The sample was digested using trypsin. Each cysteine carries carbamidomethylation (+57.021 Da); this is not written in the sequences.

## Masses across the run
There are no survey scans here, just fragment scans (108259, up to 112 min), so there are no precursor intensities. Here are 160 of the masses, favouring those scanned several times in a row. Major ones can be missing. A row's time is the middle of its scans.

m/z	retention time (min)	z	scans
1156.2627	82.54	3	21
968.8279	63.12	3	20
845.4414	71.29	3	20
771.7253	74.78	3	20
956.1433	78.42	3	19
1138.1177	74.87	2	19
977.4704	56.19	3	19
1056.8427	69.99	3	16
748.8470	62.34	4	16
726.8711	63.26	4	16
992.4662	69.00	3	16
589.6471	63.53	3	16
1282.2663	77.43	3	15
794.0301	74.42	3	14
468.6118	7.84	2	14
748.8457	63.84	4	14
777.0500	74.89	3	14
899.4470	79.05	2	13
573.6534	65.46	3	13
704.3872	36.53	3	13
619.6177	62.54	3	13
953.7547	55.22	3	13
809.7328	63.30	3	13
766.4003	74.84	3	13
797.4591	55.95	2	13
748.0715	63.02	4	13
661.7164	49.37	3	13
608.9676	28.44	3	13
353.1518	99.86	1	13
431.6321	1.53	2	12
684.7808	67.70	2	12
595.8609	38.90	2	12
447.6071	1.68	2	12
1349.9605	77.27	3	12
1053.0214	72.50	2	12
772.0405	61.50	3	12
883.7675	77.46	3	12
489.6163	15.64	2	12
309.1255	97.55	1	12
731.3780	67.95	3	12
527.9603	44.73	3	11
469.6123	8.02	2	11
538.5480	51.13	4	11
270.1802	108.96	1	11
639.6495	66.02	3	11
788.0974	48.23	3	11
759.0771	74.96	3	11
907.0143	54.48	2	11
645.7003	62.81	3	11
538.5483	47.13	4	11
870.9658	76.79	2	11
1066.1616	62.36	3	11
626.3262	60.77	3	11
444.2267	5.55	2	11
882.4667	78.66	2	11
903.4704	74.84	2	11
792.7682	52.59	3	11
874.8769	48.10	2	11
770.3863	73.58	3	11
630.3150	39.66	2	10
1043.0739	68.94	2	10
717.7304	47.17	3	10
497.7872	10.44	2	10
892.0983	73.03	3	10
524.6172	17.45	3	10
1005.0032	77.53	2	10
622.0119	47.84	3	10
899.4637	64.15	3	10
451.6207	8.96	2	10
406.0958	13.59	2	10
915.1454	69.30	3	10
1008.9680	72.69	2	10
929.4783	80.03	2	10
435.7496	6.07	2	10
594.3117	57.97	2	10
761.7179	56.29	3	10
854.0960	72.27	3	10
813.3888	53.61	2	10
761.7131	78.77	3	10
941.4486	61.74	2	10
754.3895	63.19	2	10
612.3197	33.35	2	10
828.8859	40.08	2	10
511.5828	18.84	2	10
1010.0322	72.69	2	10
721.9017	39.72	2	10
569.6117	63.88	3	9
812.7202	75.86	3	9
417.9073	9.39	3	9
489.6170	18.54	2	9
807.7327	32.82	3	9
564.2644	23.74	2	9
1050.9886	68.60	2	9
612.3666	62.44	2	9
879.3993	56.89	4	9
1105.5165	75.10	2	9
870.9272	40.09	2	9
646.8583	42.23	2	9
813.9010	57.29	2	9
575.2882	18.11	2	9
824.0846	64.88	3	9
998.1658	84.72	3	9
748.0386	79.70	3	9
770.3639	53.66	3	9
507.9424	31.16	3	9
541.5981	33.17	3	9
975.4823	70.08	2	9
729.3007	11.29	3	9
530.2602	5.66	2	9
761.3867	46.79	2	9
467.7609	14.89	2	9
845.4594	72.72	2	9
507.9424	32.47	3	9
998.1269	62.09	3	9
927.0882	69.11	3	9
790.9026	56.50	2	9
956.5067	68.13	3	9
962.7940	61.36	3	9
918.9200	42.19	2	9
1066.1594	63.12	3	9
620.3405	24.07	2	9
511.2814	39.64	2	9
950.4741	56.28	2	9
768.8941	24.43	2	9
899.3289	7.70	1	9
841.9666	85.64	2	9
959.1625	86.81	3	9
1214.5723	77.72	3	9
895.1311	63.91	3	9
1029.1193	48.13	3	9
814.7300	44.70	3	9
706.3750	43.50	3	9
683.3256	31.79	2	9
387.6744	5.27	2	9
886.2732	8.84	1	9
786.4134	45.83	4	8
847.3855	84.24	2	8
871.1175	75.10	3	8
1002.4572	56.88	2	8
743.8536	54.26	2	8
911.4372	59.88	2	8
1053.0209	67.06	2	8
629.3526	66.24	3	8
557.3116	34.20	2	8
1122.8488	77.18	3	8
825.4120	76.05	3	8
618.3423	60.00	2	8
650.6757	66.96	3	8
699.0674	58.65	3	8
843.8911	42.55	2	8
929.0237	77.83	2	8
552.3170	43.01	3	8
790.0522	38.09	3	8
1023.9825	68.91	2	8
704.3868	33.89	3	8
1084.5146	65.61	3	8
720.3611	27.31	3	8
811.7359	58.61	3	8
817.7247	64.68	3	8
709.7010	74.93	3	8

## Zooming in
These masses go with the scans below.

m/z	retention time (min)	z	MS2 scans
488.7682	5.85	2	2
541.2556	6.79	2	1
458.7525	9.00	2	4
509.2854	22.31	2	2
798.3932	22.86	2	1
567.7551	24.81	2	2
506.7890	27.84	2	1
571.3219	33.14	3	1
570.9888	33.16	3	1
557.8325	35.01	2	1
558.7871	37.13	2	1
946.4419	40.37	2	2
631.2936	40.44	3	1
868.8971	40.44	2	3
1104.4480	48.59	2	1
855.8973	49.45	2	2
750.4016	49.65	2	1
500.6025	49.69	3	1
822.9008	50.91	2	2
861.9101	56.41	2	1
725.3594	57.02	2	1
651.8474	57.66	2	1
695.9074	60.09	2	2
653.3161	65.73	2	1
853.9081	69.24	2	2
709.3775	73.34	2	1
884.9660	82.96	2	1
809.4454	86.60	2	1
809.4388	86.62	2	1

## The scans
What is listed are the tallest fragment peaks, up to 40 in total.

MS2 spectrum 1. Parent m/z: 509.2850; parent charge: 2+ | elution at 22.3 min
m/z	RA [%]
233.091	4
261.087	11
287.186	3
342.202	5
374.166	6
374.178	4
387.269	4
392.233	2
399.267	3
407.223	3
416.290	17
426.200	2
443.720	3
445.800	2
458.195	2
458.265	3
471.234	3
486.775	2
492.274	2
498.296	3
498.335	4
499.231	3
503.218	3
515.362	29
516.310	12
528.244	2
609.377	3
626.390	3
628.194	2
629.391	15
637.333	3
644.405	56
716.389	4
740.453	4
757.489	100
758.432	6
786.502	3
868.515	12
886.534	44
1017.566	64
Fragment annotation:
a2 233.091
b2 261.087
int. LEV 342.202
b3 374.178
y3-NH3 399.267
y3 416.290
y4-NH3 498.335
b4 503.218
y4 515.362
y5-H2O 626.390
y5 644.405
y6-NH3 740.453
y6 757.489
y7-H2O 868.515
y7 886.534
prec 1017.566
Peptide candidates:
#1 MELEVLRK: highly likely

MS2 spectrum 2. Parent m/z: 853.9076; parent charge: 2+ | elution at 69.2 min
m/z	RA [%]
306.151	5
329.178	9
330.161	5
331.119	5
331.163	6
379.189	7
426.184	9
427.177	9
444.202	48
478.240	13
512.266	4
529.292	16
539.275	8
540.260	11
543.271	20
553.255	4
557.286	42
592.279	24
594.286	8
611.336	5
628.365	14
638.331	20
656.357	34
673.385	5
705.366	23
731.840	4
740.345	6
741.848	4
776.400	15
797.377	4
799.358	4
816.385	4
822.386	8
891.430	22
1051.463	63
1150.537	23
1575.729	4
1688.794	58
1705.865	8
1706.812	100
Fragment annotation:
b3 329.178
int. TDL 330.161
b4-NH3 427.177
b4 444.202
y4 478.240
a5 529.292
b5-H2O 539.275
b5-NH3 540.260
b5 557.286
y5 592.279
a6 628.365
b6 656.357
y6 705.366
y13-NH3^2 731.840
y13^2 740.345
y7 776.400
y14^2 797.377
b7-NH3 799.358
b7 816.385
y8 891.430
y9 1051.463
y10 1150.537
y14-H2O 1575.729
prec 1706.812
Peptide candidates:
#1 LNTDLVCDAINTAMR: almost certain

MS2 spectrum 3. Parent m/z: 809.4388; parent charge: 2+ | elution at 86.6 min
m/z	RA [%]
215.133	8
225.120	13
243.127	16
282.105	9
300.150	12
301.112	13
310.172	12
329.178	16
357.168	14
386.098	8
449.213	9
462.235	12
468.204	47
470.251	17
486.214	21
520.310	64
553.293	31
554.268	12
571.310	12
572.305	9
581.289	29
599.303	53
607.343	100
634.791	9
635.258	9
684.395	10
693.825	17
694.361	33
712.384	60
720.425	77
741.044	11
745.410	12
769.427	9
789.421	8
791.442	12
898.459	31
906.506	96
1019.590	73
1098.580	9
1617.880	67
Fragment annotation:
b2-H2O 225.120
b3 300.150
y2 310.172
b5-H2O 468.204
b5 486.214
y4 520.310
a6 571.310
b6-H2O 581.289
b6 599.303
y5 607.343
b7-H2O 694.361
b7 712.384
y6 720.425
b8 898.459
y7 906.506
y8 1019.590
b10 1098.580
prec 1617.880
Peptide candidates:
#1 ELGADILWLSPIYK: almost certain

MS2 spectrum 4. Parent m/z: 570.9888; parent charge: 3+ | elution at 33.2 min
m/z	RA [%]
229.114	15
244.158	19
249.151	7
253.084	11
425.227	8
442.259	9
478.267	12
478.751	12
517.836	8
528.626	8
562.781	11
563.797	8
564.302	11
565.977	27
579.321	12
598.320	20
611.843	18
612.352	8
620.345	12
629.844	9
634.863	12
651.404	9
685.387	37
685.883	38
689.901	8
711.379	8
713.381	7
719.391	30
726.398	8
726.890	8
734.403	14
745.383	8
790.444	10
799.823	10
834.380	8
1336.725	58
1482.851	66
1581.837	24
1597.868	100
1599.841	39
Fragment annotation:
b2 229.114
y5-H2O 598.320
y11^2 634.863
y12^2 685.387
y12^2 M+1 685.883
y6 713.381
b13^2 734.403
y14-H2O^2 790.444
y13 1482.851
y14 1597.868
Peptide candidates:
#1 IDITINLSKPEKDPK: more likely than not
#2 LDITINLSKPEKDPK: less likely
Leucine and isoleucine cannot be told apart here.

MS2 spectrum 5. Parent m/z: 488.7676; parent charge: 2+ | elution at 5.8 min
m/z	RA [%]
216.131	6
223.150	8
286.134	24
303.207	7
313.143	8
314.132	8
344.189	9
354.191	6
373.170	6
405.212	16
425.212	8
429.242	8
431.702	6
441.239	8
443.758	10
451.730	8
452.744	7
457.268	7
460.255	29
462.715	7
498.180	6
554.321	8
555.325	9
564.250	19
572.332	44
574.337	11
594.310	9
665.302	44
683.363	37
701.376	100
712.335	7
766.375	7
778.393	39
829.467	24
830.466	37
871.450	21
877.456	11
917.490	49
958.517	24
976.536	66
Fragment annotation: no ion series assigned
Peptide candidates: not identified

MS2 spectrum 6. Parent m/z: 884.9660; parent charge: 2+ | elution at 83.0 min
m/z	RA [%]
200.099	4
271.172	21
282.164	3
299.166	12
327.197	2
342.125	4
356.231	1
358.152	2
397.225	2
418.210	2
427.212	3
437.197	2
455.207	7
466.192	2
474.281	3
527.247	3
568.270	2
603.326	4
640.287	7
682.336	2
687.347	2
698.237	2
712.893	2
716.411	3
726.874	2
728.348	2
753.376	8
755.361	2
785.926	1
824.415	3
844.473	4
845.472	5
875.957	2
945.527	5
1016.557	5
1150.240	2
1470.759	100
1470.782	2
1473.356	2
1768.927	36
Fragment annotation:
b3 200.099
b4 299.166
int. PDE 342.125
y4 474.281
y5 603.326
b7 640.287
y12^2 687.347
y6 716.411
y13-H2O^2 726.874
b8 753.376
b9 824.415
y7 844.473
prec-H2O^2 875.957
y8 945.527
y9 1016.557
y13 1470.759
prec 1768.927
Peptide candidates:
#1 AAGVPDELATQLEDVLK: almost certain

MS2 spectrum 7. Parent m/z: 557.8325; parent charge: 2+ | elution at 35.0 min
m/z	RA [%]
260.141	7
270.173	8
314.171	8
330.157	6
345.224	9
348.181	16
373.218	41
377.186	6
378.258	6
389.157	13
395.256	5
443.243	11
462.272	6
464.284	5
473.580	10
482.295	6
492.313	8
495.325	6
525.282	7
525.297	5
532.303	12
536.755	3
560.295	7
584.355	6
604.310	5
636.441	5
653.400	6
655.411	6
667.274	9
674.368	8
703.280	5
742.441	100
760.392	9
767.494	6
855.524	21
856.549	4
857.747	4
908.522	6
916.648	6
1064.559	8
Fragment annotation:
b2 260.141
y3 348.181
int. PIALS 482.295
y9^2 492.313
y5 532.303
y7 742.441
y8 855.524
Peptide candidates:
#1 MKLPIALSNK: almost certain

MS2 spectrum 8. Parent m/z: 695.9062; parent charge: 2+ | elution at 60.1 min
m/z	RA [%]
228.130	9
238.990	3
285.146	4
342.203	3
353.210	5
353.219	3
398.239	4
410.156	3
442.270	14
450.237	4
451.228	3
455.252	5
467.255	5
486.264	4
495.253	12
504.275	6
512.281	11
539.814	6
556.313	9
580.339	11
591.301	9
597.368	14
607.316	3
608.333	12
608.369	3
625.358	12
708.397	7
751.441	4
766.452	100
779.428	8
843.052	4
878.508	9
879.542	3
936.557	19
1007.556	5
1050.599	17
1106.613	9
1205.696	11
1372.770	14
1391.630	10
Fragment annotation:
b2 228.130
int. INGL 398.239
y4 442.270
b4 455.252
b5-NH3 495.253
b5 512.281
y5 556.313
a6 597.368
b6-NH3 608.333
b6 625.358
y7 766.452
y8 879.542
y9 936.557
y10 1050.599
Peptide candidates:
#1 LNINGLPLNPVAR: almost certain

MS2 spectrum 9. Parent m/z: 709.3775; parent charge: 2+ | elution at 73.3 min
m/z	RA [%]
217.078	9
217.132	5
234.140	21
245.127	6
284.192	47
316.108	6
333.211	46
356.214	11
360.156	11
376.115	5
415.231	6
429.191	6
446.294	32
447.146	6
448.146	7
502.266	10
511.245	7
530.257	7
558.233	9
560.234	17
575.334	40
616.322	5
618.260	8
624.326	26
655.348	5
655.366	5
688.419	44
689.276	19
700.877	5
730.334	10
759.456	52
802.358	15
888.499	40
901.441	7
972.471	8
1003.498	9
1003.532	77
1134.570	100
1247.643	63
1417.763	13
Fragment annotation:
y2 234.140
b3 284.192
y3 333.211
int. IEI 356.214
int. LMD 360.156
int. MDE 376.115
b4 415.231
y4 446.294
y9^2 502.266
b5 530.257
y5 575.334
y11^2 624.326
y6 688.419
prec-NH3^2 700.877
b7 730.334
y7 759.456
y8 888.499
b9 972.471
y9 1003.532
y10 1134.570
y11 1247.643
Peptide candidates:
#1 GILMDEAIEIVSK: almost certain

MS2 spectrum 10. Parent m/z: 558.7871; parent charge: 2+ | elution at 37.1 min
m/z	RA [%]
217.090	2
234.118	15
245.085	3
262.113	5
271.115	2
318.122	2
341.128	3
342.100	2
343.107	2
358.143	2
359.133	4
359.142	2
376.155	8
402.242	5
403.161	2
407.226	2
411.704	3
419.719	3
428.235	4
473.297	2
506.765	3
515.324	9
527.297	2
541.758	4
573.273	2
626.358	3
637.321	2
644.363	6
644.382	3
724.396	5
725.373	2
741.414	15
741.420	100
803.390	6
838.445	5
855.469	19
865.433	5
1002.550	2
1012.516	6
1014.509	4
Fragment annotation:
a2 234.118
b2 262.113
b3-H2O 358.143
b3-NH3 359.133
b3 376.155
y3 402.242
y7-NH3^2 419.719
y7^2 428.235
y4 515.324
y5-H2O 626.358
y5 644.363
y6-NH3 724.396
y6 741.420
y7-NH3 838.445
y7 855.469
y8 1002.550
Peptide candidates:
#1 NFNPEINLR: about even
#2 NFNPEINIR: about even
Leucine and isoleucine cannot be told apart here.

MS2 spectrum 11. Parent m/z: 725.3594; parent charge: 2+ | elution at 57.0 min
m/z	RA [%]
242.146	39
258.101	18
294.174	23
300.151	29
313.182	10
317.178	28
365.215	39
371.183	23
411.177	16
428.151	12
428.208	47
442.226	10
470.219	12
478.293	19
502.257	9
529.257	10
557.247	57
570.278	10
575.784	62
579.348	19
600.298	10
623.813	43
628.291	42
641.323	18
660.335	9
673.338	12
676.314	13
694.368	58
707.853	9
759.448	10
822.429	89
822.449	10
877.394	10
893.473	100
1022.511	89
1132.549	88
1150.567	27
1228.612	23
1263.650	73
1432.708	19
Fragment annotation:
int. LQ 242.146
y2 294.174
b3 300.151
int. ALQ 313.182
y3 365.215
b4-NH3 411.177
b4 428.208
int. ALQE 442.226
y4 478.293
a5 529.257
b5 557.247
y10^2 575.784
y5 579.348
a6 600.298
y11-NH3^2 623.813
b6 628.291
y6 694.368
y7 822.429
y8 893.473
y9 1022.511
y10-H2O 1132.549
y10 1150.567
y11 1263.650
Peptide candidates:
#1 DALQEAQDTLAFK: almost certain

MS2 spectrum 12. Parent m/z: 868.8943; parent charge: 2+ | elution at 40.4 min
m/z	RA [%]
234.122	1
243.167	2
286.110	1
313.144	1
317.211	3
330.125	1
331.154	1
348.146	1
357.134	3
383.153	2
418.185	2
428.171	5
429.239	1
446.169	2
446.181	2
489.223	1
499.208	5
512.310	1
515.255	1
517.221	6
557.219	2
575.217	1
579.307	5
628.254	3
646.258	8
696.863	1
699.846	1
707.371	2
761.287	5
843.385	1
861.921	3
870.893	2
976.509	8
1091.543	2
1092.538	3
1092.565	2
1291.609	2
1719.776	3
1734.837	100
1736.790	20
Fragment annotation:
y2-NH3 243.167
y3 317.211
b4-H2O 357.134
b5-H2O 428.171
b5 446.181
a6 489.223
b6-H2O 499.208
b6 517.221
y5 579.307
b7-H2O 628.254
b7 646.258
y6 707.371
b8 761.287
y9 976.509
y10 1091.543
y12 1291.609
prec 1736.790
Peptide candidates:
#1 ADSTAAEDPTAQFDGLK: highly likely

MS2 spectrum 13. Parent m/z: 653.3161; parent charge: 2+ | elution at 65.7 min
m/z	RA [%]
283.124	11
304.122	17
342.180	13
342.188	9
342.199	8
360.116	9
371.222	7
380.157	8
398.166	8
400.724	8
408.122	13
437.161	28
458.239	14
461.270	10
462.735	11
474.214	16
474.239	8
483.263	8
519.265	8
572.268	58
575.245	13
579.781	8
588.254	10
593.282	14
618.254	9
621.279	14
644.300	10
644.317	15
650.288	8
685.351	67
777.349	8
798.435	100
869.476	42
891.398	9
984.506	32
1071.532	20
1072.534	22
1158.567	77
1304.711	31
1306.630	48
Fragment annotation:
b3-H2O 304.122
int. LLD 342.199
b4 437.161
y4 572.268
y10^2 579.781
b6 621.279
prec-H2O^2 644.317
y5 685.351
y6 798.435
y7 869.476
y8 984.506
y9 1071.532
y9 M+1 1072.534
y10 1158.567
Peptide candidates:
#1 FSSDALLDFYK: almost certain

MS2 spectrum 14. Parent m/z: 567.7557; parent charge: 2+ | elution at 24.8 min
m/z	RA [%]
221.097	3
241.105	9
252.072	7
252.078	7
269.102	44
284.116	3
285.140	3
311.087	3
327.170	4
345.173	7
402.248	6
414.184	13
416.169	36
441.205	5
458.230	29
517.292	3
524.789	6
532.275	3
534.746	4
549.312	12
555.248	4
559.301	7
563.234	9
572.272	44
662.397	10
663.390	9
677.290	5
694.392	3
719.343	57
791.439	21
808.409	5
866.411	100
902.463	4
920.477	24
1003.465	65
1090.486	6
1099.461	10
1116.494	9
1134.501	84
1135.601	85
Fragment annotation: no ion series assigned
Peptide candidates: unknown

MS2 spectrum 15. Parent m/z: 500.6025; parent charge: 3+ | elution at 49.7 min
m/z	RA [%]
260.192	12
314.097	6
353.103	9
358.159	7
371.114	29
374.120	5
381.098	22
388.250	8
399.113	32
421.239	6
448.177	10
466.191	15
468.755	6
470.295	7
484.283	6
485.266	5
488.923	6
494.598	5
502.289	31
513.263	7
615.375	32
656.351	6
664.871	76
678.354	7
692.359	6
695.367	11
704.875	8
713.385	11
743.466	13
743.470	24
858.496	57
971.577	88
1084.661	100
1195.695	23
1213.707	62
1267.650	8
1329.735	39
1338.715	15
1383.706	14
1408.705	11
Fragment annotation:
y2 260.192
int. DEL 358.159
y4 388.250
b4-NH3 399.113
y8-NH3^2 421.239
int. LLDK 470.295
y5-NH3 485.266
prec-H2O^3 494.598
y5 502.289
y6 615.375
y12-NH3^2 656.351
y12^2 664.871
y13-NH3^2 713.385
y7 743.470
y8 858.496
y9 971.577
y10 1084.661
y11-H2O 1195.695
y11 1213.707
Peptide candidates:
#1 GNDELLDKINGALK: almost certain

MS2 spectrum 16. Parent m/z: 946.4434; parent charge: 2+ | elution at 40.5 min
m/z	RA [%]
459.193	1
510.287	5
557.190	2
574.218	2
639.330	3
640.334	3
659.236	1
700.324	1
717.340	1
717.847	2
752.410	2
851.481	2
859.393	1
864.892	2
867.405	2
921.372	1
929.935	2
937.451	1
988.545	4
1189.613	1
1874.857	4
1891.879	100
Fragment annotation:
b4 459.193
y4 510.287
b5-NH3 557.190
b5 574.218
y5 639.330
y12^2 717.340
y6 752.410
y7 851.481
y14^2 867.405
y8 988.545
y10 1189.613
Peptide candidates:
#1 TGWNDENSHVIEYSLK: almost certain

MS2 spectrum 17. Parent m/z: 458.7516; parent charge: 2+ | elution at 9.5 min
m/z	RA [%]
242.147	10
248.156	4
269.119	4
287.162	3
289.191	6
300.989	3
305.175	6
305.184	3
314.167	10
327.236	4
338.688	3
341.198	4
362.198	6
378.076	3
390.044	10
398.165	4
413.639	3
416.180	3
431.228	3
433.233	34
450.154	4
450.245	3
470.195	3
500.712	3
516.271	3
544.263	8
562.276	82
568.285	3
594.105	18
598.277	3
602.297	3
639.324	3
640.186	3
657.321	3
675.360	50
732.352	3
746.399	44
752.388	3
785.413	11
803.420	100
Fragment annotation:
b3 242.147
y2 248.156
y3 305.184
int. ALE 314.167
y4 362.198
y5 433.233
prec-NH3^2 450.245
y6-H2O 544.263
y6 562.276
y7 675.360
y8 746.399
b9-H2O 752.388
y9-H2O 785.413
y9 803.420
Peptide candidates:
#1 IGALEAGGTK: almost certain

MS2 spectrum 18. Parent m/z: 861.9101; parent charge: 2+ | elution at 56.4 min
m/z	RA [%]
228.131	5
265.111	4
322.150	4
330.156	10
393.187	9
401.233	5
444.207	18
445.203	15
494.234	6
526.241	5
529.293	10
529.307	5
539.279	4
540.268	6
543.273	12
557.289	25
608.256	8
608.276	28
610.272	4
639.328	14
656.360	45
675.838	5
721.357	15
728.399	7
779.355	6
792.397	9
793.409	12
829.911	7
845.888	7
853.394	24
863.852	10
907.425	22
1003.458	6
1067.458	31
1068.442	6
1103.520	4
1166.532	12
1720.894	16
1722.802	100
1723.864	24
Relative to scan 2, the neutral mass is about 16.01 Da heavier. Shared peaks include that scan's b4, b5 and b6. Shifted by that mass: scan 2's y4 to 494.234, y5 to 608.276, y6 to 721.357, y7 to 792.397, y8 to 907.425.
Fragment annotation:
b2 228.131
y2 322.150
y3 393.187
b4 444.207
y8-H2O^2 445.203
y4 494.234
a5 529.293
b5-H2O 539.279
b5-NH3 540.268
b5 557.289
y5 608.276
b6-NH3 639.328
b6 656.360
y6 721.357
y7-CH4SO 728.399
y7 792.397
prec-CH4SO^2 829.911
prec-NH3^2 853.394
y8 907.425
y9-CH4SO 1003.458
y9 1067.458
y10 1166.532
prec 1722.802
Peptide candidates:
#1 LNTDLVCDAINTAM(ox)R: almost certain

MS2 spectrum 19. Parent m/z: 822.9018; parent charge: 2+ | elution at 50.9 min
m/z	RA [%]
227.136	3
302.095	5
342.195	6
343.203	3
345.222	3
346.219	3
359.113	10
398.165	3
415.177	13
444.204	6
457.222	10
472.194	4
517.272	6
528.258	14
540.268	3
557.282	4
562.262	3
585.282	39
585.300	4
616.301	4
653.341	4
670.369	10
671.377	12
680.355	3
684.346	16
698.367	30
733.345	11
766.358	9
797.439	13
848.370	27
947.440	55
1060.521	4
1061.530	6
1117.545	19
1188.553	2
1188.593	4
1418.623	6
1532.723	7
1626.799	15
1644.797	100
Fragment annotation:
int. DDA 302.095
b3 342.195
y3 345.222
int. LDDA 415.177
b4 457.222
y5 517.272
b5 528.258
b6 585.282
a7 670.369
b7-H2O 680.355
b7 698.367
y7 733.345
y15^2 766.358
b8 797.439
y8 848.370
y9 947.440
y10 1060.521
y11 1117.545
y12 1188.593
y14 1418.623
prec 1644.797
Peptide candidates:
#1 ILDDAGIVDTDGDGIR: almost certain

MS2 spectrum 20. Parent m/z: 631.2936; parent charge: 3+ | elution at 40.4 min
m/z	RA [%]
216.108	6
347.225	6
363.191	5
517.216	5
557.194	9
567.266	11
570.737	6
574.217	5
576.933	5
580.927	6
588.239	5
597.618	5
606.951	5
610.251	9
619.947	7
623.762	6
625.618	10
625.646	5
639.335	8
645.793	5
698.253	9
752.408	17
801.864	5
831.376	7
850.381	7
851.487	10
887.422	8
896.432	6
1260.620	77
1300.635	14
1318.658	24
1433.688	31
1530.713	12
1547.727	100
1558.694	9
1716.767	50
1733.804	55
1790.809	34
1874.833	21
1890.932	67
Same neutral mass as scan 16, at another charge and at about the same time. The peaks in common include that scan's b5, y5, y6 and y7.
Fragment annotation:
y3 347.225
b5-NH3 557.194
b10^2 570.737
b5 574.217
prec-NH3^3 625.618
y5 639.335
y6 752.408
y7 851.487
y15-NH3^2 887.422
y11-H2O 1300.635
y11 1318.658
y12 1433.688
y13-NH3 1530.713
y13 1547.727
y14-NH3 1716.767
y14 1733.804
y15 1790.809
Peptide candidates:
#1 TGWNDENSHVIEYSLK: almost certain

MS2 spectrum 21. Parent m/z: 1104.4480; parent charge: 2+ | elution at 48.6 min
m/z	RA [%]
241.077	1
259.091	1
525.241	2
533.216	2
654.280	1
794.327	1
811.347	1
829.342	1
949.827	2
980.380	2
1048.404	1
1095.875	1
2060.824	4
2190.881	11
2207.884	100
Fragment annotation:
y2-NH3 259.091
y4 533.216
b8 811.347
b15-H2O^2 829.342
b18 2060.824
prec 2207.884
Peptide candidates:
#1 IGDTHEGTATMDWMEQEQE: about even

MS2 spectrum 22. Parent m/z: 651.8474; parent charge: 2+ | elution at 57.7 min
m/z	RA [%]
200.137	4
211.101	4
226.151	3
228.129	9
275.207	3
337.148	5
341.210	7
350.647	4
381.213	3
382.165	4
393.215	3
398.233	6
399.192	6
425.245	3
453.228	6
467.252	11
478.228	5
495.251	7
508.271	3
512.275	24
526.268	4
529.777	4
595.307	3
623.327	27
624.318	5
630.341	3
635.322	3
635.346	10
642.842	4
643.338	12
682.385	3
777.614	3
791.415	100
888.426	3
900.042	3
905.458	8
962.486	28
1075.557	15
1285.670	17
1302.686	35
Fragment annotation:
a2 200.137
b2 228.129
b3 341.210
b4-NH3 381.213
b4 398.233
int. NIGN 399.192
y8^2 453.228
b5-NH3 495.251
b5 512.275
y4 526.268
y10-NH3^2 529.777
y11^2 595.307
y5 623.327
prec-H2O^2 642.842
prec-NH3^2 643.338
y7 791.415
y8-NH3 888.426
y8 905.458
y9 962.486
y10 1075.557
prec 1302.686
Peptide candidates:
#1 LNIGNPAPFGFR: almost certain

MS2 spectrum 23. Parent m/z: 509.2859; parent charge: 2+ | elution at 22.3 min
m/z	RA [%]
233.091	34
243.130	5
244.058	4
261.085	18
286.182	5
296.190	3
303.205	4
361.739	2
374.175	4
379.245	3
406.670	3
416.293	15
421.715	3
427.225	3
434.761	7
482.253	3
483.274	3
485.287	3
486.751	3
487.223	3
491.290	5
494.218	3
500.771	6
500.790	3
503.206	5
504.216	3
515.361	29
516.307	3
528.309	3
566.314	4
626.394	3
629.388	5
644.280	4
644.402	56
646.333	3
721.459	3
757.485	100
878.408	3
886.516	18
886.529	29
The same precursor as scan 1 and at about the same time. Recurring here: that scan's b2, y3, y4, y5, y6 and y7.
Fragment annotation:
a2 233.091
int. EL 243.130
b2 261.085
y2-NH3 286.182
y6^2 379.245
y3 416.293
b7-H2O^2 427.225
y7-H2O^2 434.761
prec-NH3^2 500.771
y4 515.361
y5-H2O 626.394
y5 644.402
y6 757.485
y7 886.529
Peptide candidates:
#1 MELEVLRK: highly likely

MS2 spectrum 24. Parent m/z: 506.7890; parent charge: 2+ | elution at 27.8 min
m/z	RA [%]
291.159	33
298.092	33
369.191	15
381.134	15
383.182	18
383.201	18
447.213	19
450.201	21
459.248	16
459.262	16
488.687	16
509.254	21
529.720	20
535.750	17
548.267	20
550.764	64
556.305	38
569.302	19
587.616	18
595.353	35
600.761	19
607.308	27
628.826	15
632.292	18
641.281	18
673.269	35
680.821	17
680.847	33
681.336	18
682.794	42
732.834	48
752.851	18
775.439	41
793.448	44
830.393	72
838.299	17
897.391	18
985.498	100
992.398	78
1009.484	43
Fragment annotation: no ion series assigned
Peptide candidates: not identified

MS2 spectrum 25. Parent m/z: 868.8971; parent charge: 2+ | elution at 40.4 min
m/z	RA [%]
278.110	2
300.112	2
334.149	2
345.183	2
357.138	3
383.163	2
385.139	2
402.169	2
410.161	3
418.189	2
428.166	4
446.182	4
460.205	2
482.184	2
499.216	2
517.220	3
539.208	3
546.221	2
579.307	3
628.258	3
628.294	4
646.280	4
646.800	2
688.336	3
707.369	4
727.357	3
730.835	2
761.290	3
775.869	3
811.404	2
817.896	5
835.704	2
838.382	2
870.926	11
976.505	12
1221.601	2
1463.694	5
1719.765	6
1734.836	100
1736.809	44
The same precursor as scan 12 and at about the same time. Recurring here: that scan's b5, b6, b8, y5, y6 and y9.
Fragment annotation:
b4-H2O 357.138
a5 418.189
b5 446.182
b6-H2O 499.216
b6 517.220
y5 579.307
b7-H2O 628.258
b7 646.280
y6 707.369
b8 761.290
y15^2 775.869
y9 976.505
y14 1463.694
Peptide candidates:
#1 ADSTAAEDPTAQFDGLK: almost certain

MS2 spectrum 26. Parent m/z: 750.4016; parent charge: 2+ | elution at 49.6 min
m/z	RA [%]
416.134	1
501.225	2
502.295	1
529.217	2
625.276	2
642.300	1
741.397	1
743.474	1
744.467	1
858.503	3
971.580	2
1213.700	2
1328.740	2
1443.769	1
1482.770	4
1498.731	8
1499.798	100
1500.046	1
Same neutral mass as scan 15, in a different charge state and at about the same time. Recurring here: that scan's y5, y7, y8, y9 and y11.
Fragment annotation:
b4 416.134
a5 501.225
y5 502.295
b5 529.217
b6-NH3 625.276
b6 642.300
prec-H2O^2 741.397
y7 743.474
y8 858.503
y9 971.580
y11 1213.700
y12 1328.740
prec 1499.798
Peptide candidates:
#1 GNDELLDKINGALK: highly likely

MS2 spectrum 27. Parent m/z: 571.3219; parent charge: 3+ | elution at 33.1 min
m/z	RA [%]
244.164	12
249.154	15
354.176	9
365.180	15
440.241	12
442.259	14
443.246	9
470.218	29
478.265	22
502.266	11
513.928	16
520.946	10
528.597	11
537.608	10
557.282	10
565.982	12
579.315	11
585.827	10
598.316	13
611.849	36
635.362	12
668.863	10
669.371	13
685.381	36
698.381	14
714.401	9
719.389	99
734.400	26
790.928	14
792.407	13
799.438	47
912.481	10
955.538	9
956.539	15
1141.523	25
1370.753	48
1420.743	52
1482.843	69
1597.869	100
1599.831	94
Fragment annotation:
y2 244.164
int. ITIN 442.259
b4 443.246
int. PEKD 470.218
y5-H2O 598.316
y12^2 685.381
b13^2 734.400
y14-NH3^2 790.928
y14^2 799.438
y13 1482.843
y14 1597.869
Peptide candidates:
#1 IDITINLSKPEKDPK as its M+1 isotope: more likely than not

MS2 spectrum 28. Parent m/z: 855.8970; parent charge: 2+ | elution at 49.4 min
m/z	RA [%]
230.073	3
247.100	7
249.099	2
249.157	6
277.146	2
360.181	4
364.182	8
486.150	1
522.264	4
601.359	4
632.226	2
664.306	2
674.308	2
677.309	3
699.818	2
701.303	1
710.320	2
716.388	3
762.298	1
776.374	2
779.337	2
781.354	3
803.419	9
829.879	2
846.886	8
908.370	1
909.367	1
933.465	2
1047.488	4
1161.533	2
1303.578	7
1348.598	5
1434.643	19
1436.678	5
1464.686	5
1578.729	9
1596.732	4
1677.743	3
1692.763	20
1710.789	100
Fragment annotation:
y2-NH3 230.073
y2 247.100
a2 249.157
y3 360.181
b3 364.182
y5 601.359
b5 664.306
y11^2 674.308
y6 716.388
b6-NH3 762.298
b6 779.337
b13-NH3^2 781.354
y7 803.419
prec-H2O^2 846.886
b7 908.370
b7 M+1 909.367
y9 1047.488
y10 1161.533
y12 1434.643
b12 1464.686
b13 1578.729
prec 1710.789
Peptide candidates:
#1 LYSWNDESDKLINN: almost certain

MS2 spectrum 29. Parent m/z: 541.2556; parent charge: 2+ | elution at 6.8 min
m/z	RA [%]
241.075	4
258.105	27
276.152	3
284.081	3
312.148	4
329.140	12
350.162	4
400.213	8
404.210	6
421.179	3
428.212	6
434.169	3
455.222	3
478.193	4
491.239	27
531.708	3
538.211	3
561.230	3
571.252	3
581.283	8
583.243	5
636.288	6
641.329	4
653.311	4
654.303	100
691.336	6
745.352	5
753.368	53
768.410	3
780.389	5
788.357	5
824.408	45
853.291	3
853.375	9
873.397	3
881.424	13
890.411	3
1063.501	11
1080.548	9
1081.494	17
Fragment annotation: no ion series assigned
Peptide candidates: unknown

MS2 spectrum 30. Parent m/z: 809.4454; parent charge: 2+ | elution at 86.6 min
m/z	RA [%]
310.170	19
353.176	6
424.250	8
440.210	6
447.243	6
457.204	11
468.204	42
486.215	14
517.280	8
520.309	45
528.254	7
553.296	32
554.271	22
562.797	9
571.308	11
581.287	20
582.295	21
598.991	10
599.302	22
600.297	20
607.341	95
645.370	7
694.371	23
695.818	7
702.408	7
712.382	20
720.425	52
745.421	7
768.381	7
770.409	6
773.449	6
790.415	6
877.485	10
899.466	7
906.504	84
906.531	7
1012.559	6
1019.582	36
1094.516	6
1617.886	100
The same precursor as scan 3 and at about the same time. The peaks in common include scan 3's b5, b6, b7, y4, y5, y6, y7 and y8.
Fragment annotation:
b4-H2O 353.176
b5-H2O 468.204
b5 486.215
y4 520.309
a6 571.308
b6-H2O 581.287
b6 599.302
y5 607.341
b7-H2O 694.371
y6-H2O 702.408
b7 712.382
y6 720.425
y7 906.504
y8 1019.582
prec 1617.886
Peptide candidates:
#1 ELGADILWLSPIYK: highly likely

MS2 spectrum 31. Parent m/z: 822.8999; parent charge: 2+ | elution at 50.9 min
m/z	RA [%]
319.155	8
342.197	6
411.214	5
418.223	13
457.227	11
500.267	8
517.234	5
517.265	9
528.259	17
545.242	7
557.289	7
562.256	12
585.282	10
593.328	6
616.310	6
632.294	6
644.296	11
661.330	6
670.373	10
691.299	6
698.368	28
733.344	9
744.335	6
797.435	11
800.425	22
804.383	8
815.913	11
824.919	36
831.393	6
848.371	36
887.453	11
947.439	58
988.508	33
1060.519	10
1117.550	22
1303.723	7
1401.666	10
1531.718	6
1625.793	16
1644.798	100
Same precursor as scan 19 and at about the same time. The peaks in common include that scan's b7, b8, y5, y7, y8, y9, y10 and y11.
Fragment annotation:
b3 342.197
b4 457.227
a5 500.267
y5 517.265
b5 528.259
a6 557.289
b6 585.282
y6 632.294
a7 670.373
b7 698.368
y7 733.344
b8 797.435
y8 848.371
y9 947.439
y10 1060.519
y11 1117.550
y15 1531.718
prec 1644.798
Peptide candidates:
#1 ILDDAGIVDTDGDGIR: almost certain

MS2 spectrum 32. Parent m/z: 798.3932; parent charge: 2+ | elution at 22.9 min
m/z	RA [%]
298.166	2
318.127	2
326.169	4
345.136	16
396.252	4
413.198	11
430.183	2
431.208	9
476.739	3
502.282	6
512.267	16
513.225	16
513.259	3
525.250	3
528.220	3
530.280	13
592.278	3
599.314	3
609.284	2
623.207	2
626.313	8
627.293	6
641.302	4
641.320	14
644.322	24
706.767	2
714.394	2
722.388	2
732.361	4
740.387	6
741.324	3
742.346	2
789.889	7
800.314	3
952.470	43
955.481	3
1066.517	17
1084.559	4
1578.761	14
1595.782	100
Fragment annotation:
int. TES 318.127
b3-H2O 326.169
y3 345.136
b4-H2O 413.198
b4 431.208
y9^2 476.739
a5 502.282
b5-H2O 512.267
y5 513.225
y10-NH3^2 525.250
b5 530.280
b6-H2O 626.313
b6-NH3 627.293
y6 641.320
b6 644.322
y7-H2O 722.388
b14^2 732.361
y7 740.387
prec-NH3^2 789.889
y9 952.470
b9 955.481
y10 1066.517
prec 1595.782
Peptide candidates:
#1 LTESVNPDVKPAPDN: almost certain

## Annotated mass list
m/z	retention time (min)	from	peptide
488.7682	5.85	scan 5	unknown
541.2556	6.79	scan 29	unknown
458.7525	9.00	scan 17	IGALEAGGTK
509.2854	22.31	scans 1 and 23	MELEVLRK
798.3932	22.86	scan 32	LTESVNPDVKPAPDN
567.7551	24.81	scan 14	unknown
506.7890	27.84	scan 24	unknown
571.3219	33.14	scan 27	IDITINLSKPEKDPK as its M+1 isotope (uncertain)
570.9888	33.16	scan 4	IDITINLSKPEKDPK (I or L uncertain)
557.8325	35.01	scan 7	MKLPIALSNK
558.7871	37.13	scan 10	NFNPEINLR (I or L uncertain)
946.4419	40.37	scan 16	TGWNDENSHVIEYSLK
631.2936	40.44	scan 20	TGWNDENSHVIEYSLK
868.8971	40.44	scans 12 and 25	ADSTAAEDPTAQFDGLK
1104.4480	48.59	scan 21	IGDTHEGTATMDWMEQEQE (uncertain)
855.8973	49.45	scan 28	LYSWNDESDKLINN
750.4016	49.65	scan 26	GNDELLDKINGALK
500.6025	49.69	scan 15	GNDELLDKINGALK
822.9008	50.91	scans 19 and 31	ILDDAGIVDTDGDGIR
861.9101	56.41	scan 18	LNTDLVCDAINTAM(ox)R
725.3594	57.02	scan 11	DALQEAQDTLAFK
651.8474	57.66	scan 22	LNIGNPAPFGFR
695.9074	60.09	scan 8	LNINGLPLNPVAR
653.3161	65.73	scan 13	FSSDALLDFYK
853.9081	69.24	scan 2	LNTDLVCDAINTAMR
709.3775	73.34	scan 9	GILMDEAIEIVSK
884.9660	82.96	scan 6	AAGVPDELATQLEDVLK
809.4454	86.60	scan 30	ELGADILWLSPIYK
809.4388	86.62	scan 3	ELGADILWLSPIYK